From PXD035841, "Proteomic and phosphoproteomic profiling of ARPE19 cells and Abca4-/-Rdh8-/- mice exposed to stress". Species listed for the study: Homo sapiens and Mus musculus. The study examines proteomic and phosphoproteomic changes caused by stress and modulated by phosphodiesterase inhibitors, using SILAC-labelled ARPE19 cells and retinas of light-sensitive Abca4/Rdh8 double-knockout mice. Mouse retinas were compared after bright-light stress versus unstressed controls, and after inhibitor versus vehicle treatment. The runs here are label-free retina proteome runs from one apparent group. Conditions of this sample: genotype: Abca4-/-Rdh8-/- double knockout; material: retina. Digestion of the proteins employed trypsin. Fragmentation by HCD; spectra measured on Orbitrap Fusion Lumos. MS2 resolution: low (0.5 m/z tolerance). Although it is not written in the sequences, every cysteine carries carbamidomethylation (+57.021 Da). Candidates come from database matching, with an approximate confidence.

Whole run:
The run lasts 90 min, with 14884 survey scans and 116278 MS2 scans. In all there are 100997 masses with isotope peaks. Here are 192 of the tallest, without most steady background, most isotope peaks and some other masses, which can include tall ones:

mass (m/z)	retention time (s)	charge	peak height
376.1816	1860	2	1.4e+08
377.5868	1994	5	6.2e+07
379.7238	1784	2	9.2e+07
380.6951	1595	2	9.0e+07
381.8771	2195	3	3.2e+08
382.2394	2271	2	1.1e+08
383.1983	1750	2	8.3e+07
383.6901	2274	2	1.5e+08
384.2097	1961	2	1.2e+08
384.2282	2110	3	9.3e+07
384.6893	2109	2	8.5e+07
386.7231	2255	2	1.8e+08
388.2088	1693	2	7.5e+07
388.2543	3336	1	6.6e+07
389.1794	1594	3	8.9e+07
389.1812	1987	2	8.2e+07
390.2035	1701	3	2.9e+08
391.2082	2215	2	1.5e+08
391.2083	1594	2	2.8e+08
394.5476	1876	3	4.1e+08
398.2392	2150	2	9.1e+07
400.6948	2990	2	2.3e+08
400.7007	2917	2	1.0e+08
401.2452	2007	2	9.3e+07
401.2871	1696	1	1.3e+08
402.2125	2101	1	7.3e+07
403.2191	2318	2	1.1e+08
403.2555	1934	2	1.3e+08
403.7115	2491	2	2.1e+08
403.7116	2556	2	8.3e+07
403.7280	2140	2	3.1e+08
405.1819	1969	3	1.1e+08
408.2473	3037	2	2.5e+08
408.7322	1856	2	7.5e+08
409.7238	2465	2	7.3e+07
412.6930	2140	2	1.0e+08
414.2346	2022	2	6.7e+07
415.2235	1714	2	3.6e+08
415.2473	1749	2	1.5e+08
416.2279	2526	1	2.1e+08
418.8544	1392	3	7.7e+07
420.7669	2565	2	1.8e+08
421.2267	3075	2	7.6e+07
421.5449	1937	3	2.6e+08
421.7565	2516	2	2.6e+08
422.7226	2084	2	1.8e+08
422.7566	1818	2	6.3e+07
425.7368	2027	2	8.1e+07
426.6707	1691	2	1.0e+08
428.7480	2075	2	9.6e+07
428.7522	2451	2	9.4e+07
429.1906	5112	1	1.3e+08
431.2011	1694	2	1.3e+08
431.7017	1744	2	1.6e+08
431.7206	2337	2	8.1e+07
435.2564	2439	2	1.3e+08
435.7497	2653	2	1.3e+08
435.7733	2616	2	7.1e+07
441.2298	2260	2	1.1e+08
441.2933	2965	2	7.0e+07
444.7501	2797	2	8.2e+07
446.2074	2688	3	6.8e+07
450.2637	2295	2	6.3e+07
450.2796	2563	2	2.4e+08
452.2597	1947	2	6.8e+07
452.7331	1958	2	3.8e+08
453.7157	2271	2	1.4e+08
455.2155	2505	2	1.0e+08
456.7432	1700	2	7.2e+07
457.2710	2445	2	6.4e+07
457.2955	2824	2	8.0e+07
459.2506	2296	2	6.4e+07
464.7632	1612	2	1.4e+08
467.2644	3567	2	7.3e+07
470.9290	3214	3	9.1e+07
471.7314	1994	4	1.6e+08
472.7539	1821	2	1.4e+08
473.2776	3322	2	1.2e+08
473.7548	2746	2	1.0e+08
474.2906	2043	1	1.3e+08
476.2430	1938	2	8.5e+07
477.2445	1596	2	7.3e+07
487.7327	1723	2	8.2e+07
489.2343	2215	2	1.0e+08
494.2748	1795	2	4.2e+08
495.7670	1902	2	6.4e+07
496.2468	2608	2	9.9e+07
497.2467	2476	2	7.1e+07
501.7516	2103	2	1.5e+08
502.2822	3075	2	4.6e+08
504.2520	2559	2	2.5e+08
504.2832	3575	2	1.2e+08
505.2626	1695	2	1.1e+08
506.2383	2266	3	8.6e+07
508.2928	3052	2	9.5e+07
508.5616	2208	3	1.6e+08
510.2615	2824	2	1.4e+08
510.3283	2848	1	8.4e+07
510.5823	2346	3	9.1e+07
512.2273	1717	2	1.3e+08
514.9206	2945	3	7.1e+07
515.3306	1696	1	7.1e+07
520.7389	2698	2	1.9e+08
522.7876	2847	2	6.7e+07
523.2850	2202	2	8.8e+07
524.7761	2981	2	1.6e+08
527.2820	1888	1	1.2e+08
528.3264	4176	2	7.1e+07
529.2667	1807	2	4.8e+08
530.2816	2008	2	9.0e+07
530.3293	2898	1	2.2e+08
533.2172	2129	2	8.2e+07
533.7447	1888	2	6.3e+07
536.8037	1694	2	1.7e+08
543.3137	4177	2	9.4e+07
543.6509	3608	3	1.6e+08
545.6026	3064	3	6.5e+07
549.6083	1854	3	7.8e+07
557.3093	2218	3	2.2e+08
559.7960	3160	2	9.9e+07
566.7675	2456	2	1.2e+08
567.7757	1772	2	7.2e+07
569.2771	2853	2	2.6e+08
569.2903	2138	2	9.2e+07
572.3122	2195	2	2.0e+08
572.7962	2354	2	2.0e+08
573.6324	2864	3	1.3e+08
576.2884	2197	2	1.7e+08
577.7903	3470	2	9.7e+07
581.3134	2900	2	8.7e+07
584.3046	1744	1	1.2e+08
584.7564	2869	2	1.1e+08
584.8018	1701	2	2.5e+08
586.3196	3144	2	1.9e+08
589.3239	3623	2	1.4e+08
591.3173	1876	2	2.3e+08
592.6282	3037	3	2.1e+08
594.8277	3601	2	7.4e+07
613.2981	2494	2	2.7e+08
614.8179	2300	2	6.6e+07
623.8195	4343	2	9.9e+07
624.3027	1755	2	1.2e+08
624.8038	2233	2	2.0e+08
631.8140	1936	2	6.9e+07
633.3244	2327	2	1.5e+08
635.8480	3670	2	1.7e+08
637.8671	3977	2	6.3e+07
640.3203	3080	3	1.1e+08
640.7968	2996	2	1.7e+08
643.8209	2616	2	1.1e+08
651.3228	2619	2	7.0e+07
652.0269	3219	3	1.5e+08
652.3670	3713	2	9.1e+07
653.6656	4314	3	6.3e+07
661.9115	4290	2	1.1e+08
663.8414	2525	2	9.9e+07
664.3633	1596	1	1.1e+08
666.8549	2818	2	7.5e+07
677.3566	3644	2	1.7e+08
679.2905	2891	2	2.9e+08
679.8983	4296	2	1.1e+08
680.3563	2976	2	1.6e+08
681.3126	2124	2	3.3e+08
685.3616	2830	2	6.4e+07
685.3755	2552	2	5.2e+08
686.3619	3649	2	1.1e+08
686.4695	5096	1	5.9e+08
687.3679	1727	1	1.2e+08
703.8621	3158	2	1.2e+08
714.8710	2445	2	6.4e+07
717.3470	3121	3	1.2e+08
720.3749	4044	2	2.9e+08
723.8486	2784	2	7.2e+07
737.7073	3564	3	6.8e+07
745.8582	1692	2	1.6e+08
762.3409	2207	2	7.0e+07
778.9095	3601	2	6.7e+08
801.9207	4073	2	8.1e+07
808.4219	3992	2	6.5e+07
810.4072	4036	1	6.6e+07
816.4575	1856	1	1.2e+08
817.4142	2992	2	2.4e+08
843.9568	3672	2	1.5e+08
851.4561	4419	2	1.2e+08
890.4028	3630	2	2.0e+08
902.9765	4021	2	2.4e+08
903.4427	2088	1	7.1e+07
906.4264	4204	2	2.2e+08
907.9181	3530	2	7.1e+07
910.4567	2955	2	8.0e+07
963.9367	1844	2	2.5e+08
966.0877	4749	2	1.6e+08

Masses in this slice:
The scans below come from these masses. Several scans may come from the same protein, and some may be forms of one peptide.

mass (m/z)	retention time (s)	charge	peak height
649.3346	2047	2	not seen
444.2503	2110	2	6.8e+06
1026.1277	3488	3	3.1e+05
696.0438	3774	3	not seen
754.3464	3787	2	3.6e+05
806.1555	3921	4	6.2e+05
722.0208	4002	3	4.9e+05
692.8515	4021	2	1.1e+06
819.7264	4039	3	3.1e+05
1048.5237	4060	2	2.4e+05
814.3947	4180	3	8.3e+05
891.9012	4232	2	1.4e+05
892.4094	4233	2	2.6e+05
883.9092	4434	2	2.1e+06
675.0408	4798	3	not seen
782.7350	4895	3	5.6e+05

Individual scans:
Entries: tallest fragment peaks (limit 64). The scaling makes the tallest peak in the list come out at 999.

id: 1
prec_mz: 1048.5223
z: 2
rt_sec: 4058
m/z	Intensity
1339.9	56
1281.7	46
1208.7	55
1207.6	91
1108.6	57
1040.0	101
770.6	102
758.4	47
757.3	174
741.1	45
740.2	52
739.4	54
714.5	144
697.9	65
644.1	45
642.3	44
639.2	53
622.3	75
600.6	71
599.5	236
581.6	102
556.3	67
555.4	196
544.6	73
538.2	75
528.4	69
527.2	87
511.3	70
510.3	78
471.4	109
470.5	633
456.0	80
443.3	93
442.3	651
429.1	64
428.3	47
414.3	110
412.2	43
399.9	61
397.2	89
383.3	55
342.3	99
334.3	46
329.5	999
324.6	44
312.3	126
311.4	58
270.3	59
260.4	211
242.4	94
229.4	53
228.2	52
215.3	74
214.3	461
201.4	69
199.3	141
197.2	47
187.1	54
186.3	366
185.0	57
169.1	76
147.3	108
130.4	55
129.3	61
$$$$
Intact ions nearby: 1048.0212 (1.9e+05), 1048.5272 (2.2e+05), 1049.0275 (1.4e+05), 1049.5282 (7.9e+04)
Candidates:
- NVDLLSDMVQEHDEPILK as its M+1 isotope (90%)
Labelled peaks: y1 (147.3) | y2 (260.4) | y4 (470.5) | y5 (599.5) | y6 (714.5) | y9 (1108.6) | y10 (1207.6) | b2 (214.3) | b3 (329.5) | b4 (442.3) | b5 (555.4) | b6 (642.3) | b7 (757.3) | y1-H2O (129.3) | y2-H2O (242.4) | y5-H2O (581.6) | b2-NH3 (197.2) | b3-H2O (311.4) | b3-NH3 (312.3) | b5-NH3 (538.2) | b7-H2O (739.4) | a2 (186.3) | a4 (414.3) | b4 13C (443.3) | y4 13C (471.4) | b5 13C (556.3) | y5 13C (600.6) | b7 13C (758.4) | y10 13C (1208.7)

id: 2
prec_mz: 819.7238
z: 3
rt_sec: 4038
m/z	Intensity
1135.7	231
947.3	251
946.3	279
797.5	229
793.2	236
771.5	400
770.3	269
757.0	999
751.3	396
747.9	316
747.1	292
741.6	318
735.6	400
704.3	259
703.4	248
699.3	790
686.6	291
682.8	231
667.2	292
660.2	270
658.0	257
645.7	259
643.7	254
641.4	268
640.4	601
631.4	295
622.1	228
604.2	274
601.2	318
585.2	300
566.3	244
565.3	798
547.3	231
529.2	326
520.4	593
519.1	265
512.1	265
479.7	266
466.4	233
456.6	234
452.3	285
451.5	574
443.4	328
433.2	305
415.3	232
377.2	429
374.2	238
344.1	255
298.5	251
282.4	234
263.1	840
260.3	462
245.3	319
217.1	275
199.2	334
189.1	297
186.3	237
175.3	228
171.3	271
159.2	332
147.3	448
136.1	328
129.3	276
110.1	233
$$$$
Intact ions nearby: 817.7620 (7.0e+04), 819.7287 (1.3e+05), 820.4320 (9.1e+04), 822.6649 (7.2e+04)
Candidates:
- STM(ox)DNPTTTQYAN(deam)LMHNFILK (50%)
- STM(ox)DNPTTTQYANLMHNFILK as its M+1 isotope (25%)
- STM(ox)DNPTTTQYANLMHN(deam)FILK (10%)
- STM(ox)DNPTTTQ(deam)YANLMHNFILK (5%)
Labelled peaks for the leading candidate: y1 (147.3) | y2 (260.3) | y4 (520.4) | y6 (771.5) | y10 2+ (601.2) | y11 2+ (682.8) | y12 2+ (747.1) | y13 2+ (797.5) | b2 (189.1) | b5 (565.3) | b2-H2O (171.3) | b10 2+ or b5-H2O (547.3) | H immonium (110.1) | Y immonium (136.1) | b5 13C (566.3)

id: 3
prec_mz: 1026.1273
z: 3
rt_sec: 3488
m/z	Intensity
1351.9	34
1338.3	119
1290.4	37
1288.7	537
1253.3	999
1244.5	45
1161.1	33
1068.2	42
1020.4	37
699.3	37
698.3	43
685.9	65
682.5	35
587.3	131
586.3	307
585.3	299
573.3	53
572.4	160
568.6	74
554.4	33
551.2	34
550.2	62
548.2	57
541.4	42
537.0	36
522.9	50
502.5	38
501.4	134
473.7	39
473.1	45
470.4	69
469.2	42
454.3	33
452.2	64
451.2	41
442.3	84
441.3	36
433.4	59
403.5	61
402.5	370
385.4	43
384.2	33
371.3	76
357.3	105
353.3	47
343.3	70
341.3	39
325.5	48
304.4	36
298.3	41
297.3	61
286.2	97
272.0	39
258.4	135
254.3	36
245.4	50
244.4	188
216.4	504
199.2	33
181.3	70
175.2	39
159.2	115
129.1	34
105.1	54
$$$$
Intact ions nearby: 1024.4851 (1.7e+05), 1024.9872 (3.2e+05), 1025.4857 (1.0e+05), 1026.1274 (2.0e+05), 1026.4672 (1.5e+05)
Candidates:
- SQWVAPSSVVLDDEGQN(deam)EDDVEKDEER (35%)
- SQWVAPSSVVLDDEGQ(deam)NEDDVEKDEER (25%)
- other (40%)
Labelled peaks for the leading candidate: y1 (175.2) | y2 (304.4) | y3 (433.4) | y18 2+ (1068.2) | y20 2+ (1161.1) | y22 2+ (1253.3) | y23 2+ (1288.7) | y24 2+ (1338.3) | b2 (216.4) | b3 (402.5) | b4 (501.4) | b5 (572.4) | y2-H2O (286.2) | b2-NH3 (199.2) | b3-NH3 (385.4) | b5-H2O (554.4) | W immonium (159.2) | b4 13C (502.5) | b5 13C (573.3)

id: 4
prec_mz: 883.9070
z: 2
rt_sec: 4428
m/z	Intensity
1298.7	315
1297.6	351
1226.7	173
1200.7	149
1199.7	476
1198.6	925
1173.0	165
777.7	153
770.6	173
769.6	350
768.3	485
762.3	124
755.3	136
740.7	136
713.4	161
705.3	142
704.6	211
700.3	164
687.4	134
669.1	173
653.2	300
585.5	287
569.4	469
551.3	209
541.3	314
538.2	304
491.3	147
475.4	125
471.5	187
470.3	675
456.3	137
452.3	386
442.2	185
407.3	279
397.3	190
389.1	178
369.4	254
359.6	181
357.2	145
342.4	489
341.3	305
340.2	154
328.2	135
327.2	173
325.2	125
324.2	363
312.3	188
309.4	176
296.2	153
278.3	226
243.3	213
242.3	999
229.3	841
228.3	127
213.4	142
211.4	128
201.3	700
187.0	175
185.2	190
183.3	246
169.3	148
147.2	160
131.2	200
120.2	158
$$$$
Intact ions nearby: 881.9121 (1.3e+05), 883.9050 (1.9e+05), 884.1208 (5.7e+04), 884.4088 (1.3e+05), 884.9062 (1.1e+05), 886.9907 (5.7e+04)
Candidates:
- EVLQVGEMIDDMEMK (99%)
Labelled peaks: y1 (147.2) | y2 (278.3) | y3 (407.3) | y4 (538.2) | y5 (653.2) | y6 (768.3) | y10 (1198.6) | y11 (1297.6) | y12 2+ (713.4) | b2 (229.3) | b3 (342.4) | b4 (470.3) | b5 (569.4) | y12-H2O 2+ (704.6) | b3-H2O (324.2) | b4-H2O (452.3) | a2 (201.3) | b4 13C (471.5) | y10 13C (1199.7) | y11 13C (1298.7)

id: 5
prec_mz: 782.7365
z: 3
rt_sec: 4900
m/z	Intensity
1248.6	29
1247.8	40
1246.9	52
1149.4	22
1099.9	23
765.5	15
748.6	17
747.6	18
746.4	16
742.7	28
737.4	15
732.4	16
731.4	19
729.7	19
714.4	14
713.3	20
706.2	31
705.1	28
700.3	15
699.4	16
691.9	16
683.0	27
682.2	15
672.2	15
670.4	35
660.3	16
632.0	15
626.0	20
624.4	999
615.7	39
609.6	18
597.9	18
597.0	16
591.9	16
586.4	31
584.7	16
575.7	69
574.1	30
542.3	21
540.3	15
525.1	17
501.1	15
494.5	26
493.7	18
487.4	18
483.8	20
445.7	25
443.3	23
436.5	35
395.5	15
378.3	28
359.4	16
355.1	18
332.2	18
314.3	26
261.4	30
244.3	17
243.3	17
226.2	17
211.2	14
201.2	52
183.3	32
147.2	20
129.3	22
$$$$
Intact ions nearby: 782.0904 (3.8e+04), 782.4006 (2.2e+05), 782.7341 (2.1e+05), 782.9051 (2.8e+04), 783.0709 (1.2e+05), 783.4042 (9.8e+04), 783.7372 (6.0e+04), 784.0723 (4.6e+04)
Candidates:
- SLIEQCSAPLPPSIFMELANK as its M+1 isotope (90%)
Labelled peaks: y1 (147.2) | y2 (261.4) | y10 2+ (575.7) | y11 (1246.9) | b2 (201.2) | b3 (314.3) | b4 (443.3) | y1-H2O (129.3) | b2-H2O (183.3) | y11 13C (1247.8)

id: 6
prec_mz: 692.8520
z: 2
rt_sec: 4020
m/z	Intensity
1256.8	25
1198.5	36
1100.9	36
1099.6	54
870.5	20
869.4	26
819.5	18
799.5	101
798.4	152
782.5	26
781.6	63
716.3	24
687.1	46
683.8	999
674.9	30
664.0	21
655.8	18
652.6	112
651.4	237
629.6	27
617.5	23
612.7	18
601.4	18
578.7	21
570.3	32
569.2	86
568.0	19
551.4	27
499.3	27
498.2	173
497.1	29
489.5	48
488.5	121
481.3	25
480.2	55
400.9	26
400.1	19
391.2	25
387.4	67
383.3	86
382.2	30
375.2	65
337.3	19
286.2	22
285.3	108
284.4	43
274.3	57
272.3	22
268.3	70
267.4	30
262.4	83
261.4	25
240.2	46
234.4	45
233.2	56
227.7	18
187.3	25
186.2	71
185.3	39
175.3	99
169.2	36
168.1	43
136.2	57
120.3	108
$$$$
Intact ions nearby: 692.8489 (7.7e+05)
Candidates:
- AGGKSVPHPYESR (65%)
- other (35%)
Labelled peaks: y1 (175.3) | y2 (262.4) | y3 (391.2) | y5 (651.4) | y11 (1256.8) | b3 (186.2) | b10 2+ (498.2) | b3-H2O (168.1) | b5-H2O (383.3) | parent-H2O 2+ (683.8) | Y immonium (136.2) | y5 13C (652.6)

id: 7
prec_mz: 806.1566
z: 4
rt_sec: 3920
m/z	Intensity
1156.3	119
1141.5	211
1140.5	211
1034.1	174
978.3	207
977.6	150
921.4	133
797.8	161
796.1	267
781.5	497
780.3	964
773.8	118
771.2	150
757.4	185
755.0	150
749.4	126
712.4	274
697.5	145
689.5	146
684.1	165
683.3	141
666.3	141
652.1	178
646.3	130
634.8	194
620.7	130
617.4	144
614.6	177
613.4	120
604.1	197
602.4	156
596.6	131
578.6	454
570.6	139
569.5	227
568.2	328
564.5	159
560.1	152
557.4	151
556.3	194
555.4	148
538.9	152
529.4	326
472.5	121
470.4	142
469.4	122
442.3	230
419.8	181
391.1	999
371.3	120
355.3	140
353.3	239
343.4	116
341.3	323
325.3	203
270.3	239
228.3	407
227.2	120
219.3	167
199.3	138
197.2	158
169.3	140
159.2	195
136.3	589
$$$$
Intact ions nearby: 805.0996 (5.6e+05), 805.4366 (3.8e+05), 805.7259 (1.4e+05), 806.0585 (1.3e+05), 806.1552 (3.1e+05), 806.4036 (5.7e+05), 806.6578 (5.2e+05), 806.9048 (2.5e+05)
Candidates:
- LGVTADDVK(carb)NVIIWGNHSSTQYPDVNHAK (80%)
- other (20%)
Labelled peaks: y3 (355.3) | y4 (469.4) | y5 (568.2) | y6 (683.3) | y7 (780.3) | y7 2+ (391.1) | y16 3+ (614.6) | y17 2+ (977.6) | y17 3+ (652.1) | y18 2+ (1034.1) | b3 (270.3) | b4 (371.3) | b5 (442.3) | b8 (771.2) | b11 2+ (578.6) | b12 2+ (634.8) | y6-NH3 (666.3) | y20 2+ or b21 2+ (1140.5) | Y immonium (136.3) | W immonium (159.2)

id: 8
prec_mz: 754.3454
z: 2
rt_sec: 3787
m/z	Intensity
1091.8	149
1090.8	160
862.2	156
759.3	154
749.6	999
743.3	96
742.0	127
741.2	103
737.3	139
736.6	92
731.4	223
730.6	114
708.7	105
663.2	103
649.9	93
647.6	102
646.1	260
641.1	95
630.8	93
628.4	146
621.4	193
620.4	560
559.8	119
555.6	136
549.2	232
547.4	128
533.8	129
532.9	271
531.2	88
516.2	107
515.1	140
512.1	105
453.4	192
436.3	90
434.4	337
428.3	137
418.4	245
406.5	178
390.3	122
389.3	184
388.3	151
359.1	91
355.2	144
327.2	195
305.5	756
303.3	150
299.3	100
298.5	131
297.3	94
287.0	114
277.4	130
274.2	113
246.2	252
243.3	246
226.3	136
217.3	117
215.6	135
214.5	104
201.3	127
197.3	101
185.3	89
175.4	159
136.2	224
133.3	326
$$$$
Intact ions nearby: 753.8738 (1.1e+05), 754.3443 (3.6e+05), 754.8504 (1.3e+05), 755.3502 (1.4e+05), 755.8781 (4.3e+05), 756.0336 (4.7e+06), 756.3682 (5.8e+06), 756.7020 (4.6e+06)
Candidates:
- SGCLDLLEADMQR (99%)
Labelled peaks: y1 (175.4) | y2 (303.3) | y3 (434.4) | y4 (549.2) | y5 (620.4) | y6 (749.6) | y9 (1090.8) | b3 (305.5) | b4 (418.4) | b7 (759.3) | b6-H2O (628.4) | y6-H2O or a7 (731.4) | y5 13C (621.4)

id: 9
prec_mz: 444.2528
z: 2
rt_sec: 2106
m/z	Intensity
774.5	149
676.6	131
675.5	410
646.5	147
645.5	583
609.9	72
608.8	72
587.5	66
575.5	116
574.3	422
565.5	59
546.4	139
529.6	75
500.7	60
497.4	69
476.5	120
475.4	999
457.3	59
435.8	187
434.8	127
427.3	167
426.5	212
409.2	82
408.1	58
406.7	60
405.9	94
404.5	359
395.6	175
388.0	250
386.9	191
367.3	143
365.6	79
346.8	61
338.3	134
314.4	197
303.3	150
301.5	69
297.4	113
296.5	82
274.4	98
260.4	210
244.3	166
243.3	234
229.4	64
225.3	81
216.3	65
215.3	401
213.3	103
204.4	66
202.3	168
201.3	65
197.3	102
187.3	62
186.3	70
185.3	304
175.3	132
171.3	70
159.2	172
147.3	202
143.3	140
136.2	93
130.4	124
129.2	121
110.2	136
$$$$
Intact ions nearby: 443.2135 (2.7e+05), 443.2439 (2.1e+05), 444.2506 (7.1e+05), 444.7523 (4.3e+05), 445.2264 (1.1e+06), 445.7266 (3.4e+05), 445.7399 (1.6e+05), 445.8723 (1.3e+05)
Candidates:
- ELAVATGAR (99%)
Labelled peaks: y1 (175.3) | y3 (303.3) | y4 (404.5) | y5 (475.4) | y6 (574.3) | y7 (645.5) | b2 (243.3) | b3 (314.4) | y5-H2O (457.3) | b2-H2O (225.3) | a2 (215.3) | y5 13C (476.5) | y6 13C (575.5) | y7 13C (646.5)

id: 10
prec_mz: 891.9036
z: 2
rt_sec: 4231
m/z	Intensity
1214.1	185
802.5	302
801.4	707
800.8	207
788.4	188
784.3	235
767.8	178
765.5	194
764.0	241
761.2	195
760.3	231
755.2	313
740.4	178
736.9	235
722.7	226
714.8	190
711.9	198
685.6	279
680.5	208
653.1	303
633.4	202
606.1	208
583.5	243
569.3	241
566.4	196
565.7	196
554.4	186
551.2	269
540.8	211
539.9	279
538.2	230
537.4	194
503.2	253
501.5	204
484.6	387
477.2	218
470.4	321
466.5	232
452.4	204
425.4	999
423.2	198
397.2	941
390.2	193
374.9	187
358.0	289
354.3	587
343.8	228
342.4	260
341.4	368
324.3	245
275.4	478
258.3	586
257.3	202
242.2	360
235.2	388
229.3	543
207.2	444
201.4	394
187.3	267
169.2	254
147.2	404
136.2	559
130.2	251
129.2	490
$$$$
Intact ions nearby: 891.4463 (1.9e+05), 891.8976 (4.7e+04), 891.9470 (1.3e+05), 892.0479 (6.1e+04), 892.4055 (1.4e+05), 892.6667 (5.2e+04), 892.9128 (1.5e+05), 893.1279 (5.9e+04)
Compared with scan 4, the neutral mass is about 15.99 Da heavier. The peaks in common include that scan's b2, b4, b5 and y1. Moved by the same mass: that scan's y3 to 423.2, y4 to 554.4, y6 to 784.3.
Candidates:
- EVLQVGEMIDDMEM(ox)K (55%)
- EVLQVGEMIDDM(ox)EMK (25%)
- EVLQVGEM(ox)IDDMEMK (20%)
Labelled peaks for the leading candidate: y1 (147.2) | y3 (423.2) | y4 (554.4) | y6 (784.3) | b2 (229.3) | b4 (470.4) | b5 (569.3) | y1-H2O (129.2) | b3-H2O (324.3) | b4-H2O (452.4) | a2 (201.4)

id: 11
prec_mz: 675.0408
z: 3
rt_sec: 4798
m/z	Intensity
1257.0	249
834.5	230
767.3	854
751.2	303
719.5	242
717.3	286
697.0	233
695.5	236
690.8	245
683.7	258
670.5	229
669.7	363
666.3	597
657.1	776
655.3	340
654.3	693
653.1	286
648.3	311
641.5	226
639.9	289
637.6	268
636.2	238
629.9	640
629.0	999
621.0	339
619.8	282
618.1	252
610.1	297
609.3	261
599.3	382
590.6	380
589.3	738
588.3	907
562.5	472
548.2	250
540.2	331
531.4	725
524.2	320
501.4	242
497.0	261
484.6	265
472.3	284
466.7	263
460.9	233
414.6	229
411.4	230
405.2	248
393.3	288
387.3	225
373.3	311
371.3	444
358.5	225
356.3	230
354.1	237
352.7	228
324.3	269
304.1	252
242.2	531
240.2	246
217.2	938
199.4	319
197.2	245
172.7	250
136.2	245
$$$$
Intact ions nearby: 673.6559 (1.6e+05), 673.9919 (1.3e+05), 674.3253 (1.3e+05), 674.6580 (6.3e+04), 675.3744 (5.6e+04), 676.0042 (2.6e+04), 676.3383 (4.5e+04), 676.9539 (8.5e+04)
Candidates:
- LQELGLLPLLTDEGSARPT (99%)
Labelled peaks: y2 (217.2) | y3 (373.3) | y5 (531.4) | y6 (588.3) | y7 (717.3) | y12 2+ (629.0) | b2 (242.2) | b3 (371.3) | y3-NH3 (356.3) | b3-NH3 (354.1) | b6 or b12 2+ (654.3)

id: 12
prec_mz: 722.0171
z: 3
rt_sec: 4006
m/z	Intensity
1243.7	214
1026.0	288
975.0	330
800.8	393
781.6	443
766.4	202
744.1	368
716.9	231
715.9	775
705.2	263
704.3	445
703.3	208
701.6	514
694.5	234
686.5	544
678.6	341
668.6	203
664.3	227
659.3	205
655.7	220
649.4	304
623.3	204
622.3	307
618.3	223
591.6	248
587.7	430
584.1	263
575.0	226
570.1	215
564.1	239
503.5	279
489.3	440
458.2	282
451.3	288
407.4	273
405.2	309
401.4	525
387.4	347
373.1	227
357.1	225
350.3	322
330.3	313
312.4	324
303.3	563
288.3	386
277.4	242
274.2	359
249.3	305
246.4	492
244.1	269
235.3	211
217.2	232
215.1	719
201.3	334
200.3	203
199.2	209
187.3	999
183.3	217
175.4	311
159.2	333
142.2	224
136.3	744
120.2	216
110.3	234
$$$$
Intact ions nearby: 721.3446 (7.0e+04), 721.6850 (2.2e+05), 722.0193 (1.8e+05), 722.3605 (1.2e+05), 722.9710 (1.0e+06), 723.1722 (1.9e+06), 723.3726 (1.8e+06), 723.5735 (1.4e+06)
Candidates:
- ITDAYLDQYLWYEADKR as its M+1 isotope (85%)
- ITDAYLDQ(deam)YLWYEADKR (5%)
Labelled peaks for the leading candidate: y1 (175.4) | y2 (303.3) | y4 (489.3) | y5 (618.3) | y6 (781.6) | y9 (1243.7) | y9 2+ (622.3) | y10 2+ (686.5) | y10 3+ (458.2) | y11 2+ (744.1) | y12 2+ (800.8) | y15 2+ (975.0) | b2 (215.1) | b3 (330.3) | b4 (401.4) | b5 (564.1) | b6-H2O (659.3) | a2 (187.3) | parent-H2O 3+ (715.9) | Y immonium (136.3) | W immonium (159.2)

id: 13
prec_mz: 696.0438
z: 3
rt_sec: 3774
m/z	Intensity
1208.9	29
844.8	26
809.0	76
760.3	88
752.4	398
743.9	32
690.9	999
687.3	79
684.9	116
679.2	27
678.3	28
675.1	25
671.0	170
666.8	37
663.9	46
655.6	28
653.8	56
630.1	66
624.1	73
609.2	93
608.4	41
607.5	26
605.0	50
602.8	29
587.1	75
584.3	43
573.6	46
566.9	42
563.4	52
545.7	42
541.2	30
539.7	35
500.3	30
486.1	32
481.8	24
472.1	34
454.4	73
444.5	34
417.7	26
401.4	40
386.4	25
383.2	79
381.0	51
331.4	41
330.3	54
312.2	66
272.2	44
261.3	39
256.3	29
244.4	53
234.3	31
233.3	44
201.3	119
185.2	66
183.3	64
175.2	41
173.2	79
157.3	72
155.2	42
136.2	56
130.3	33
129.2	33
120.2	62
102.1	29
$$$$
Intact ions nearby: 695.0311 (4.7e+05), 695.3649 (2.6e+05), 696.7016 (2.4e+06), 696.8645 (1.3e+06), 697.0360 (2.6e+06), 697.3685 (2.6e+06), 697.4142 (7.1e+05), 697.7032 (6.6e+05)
Candidates: unidentified

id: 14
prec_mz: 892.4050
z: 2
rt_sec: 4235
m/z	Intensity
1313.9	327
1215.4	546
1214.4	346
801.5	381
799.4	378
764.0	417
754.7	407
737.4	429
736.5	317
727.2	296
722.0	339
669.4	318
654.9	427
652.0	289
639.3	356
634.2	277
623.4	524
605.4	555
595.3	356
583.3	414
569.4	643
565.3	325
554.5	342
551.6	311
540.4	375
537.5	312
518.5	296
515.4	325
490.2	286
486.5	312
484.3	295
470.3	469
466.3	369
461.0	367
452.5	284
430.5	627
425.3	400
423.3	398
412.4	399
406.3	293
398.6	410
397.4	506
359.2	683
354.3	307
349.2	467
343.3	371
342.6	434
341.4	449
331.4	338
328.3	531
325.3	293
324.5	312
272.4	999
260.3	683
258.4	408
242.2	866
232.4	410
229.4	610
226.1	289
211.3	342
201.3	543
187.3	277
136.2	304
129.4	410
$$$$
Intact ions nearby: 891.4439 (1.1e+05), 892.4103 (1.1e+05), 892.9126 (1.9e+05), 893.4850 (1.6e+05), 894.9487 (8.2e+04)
Candidates:
- EVLQVGEMIDDMEM(ox)K as its M+1 isotope (75%)
- EVLQVGEMIDDM(ox)EMK as its M+1 isotope (25%)
Labelled peaks for the leading candidate: y3 (423.3) | y4 (554.5) | y5 (669.4) | y10 (1214.4) | y11 (1313.9) | b2 (229.4) | b4 (470.3) | b5 (569.4) | y3-NH3 (406.3) | b2-H2O (211.3) | b3-NH3 (325.3) | b4-H2O (452.5) | a2 (201.3)

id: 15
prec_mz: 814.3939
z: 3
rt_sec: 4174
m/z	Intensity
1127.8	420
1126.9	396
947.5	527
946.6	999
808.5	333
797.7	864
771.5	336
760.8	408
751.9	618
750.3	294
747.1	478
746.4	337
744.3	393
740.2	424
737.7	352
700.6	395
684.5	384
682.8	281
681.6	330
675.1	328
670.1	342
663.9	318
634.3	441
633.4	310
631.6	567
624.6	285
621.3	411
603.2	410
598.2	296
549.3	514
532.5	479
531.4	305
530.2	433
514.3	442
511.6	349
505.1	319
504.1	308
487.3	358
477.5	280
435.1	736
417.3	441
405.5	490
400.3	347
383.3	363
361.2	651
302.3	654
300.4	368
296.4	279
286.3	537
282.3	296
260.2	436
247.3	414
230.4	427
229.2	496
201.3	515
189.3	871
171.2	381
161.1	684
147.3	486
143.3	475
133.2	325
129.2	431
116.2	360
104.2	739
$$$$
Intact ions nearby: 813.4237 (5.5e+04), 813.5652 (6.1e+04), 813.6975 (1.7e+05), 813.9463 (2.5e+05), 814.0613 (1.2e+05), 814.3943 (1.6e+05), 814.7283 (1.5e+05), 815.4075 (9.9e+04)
Candidates:
- STMDNPTTTQYANLMHNFILK as its M+1 isotope (85%)
- other (15%)
Labelled peaks: y1 (147.3) | y2 (260.2) | y5 (634.3) | y6 (771.5) | y11 2+ (682.8) | y12 2+ (746.4) | y16 2+ (946.6) | y16 3+ (631.6) | y19 2+ (1126.9) | b2 (189.3) | b4 (435.1) | b5 (549.3) | a2 (161.1) | parent-H2O 3+ (808.5) | M immonium (104.2)

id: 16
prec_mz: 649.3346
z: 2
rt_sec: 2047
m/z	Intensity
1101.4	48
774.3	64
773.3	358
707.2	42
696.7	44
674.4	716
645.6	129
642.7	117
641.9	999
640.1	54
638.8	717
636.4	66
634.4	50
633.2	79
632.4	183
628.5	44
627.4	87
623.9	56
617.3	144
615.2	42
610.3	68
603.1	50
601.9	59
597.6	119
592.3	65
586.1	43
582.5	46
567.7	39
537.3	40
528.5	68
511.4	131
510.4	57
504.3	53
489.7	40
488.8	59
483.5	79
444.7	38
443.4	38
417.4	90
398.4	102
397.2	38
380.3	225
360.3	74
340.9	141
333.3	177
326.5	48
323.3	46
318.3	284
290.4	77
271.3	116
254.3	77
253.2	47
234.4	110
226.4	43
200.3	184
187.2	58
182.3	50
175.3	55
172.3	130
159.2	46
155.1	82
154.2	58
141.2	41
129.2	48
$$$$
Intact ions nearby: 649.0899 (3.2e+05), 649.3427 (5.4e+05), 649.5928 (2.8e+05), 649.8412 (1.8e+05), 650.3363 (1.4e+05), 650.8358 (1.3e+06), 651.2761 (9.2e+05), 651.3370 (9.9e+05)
Candidates: none found

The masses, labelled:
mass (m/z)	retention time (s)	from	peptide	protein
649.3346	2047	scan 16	unknown	-
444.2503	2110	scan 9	ELAVATGAR	Rgs9bp
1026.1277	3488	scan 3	SQWVAPSSVVLDDEGQN(deam)EDDVEKDEER (only a guess)	Dis3, if the peptide is right
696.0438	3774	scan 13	unknown	-
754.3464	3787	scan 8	SGCLDLLEADMQR	Rgs9bp
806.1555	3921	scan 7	LGVTADDVK(carb)NVIIWGNHSSTQYPDVNHAK (uncertain)	Mdh1, if the peptide is right
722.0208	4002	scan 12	ITDAYLDQYLWYEADKR as its M+1 isotope	Prpf8
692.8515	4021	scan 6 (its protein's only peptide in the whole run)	AGGKSVPHPYESR (uncertain)	ATXN1, if the peptide is right (rests on one peptide)
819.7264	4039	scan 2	STM(ox)DNPTTTQYAN(deam)LMHNFILK (modification uncertain)	Dynlrb1
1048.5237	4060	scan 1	NVDLLSDMVQEHDEPILK as its M+1 isotope	Nap1l1
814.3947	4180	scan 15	STMDNPTTTQYANLMHNFILK as its M+1 isotope	Dynlrb1
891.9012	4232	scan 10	EVLQVGEMIDDMEM(ox)K (site uncertain)	Rgs9bp
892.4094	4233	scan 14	EVLQVGEMIDDMEM(ox)K as its M+1 isotope (site uncertain)	Rgs9bp
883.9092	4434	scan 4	EVLQVGEMIDDMEMK	Rgs9bp
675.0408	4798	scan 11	LQELGLLPLLTDEGSARPT	Smug1
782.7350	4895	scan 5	SLIEQCSAPLPPSIFMELANK as its M+1 isotope	Fdps

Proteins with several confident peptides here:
- Scans 4, 8, 9, 10 and 14: 3 peptides of Regulator of G-protein signaling 9-binding protein (Rgs9bp, Q148R9). These scans cover residues 49-57, 83-95 and 153-167 of its 237 residues.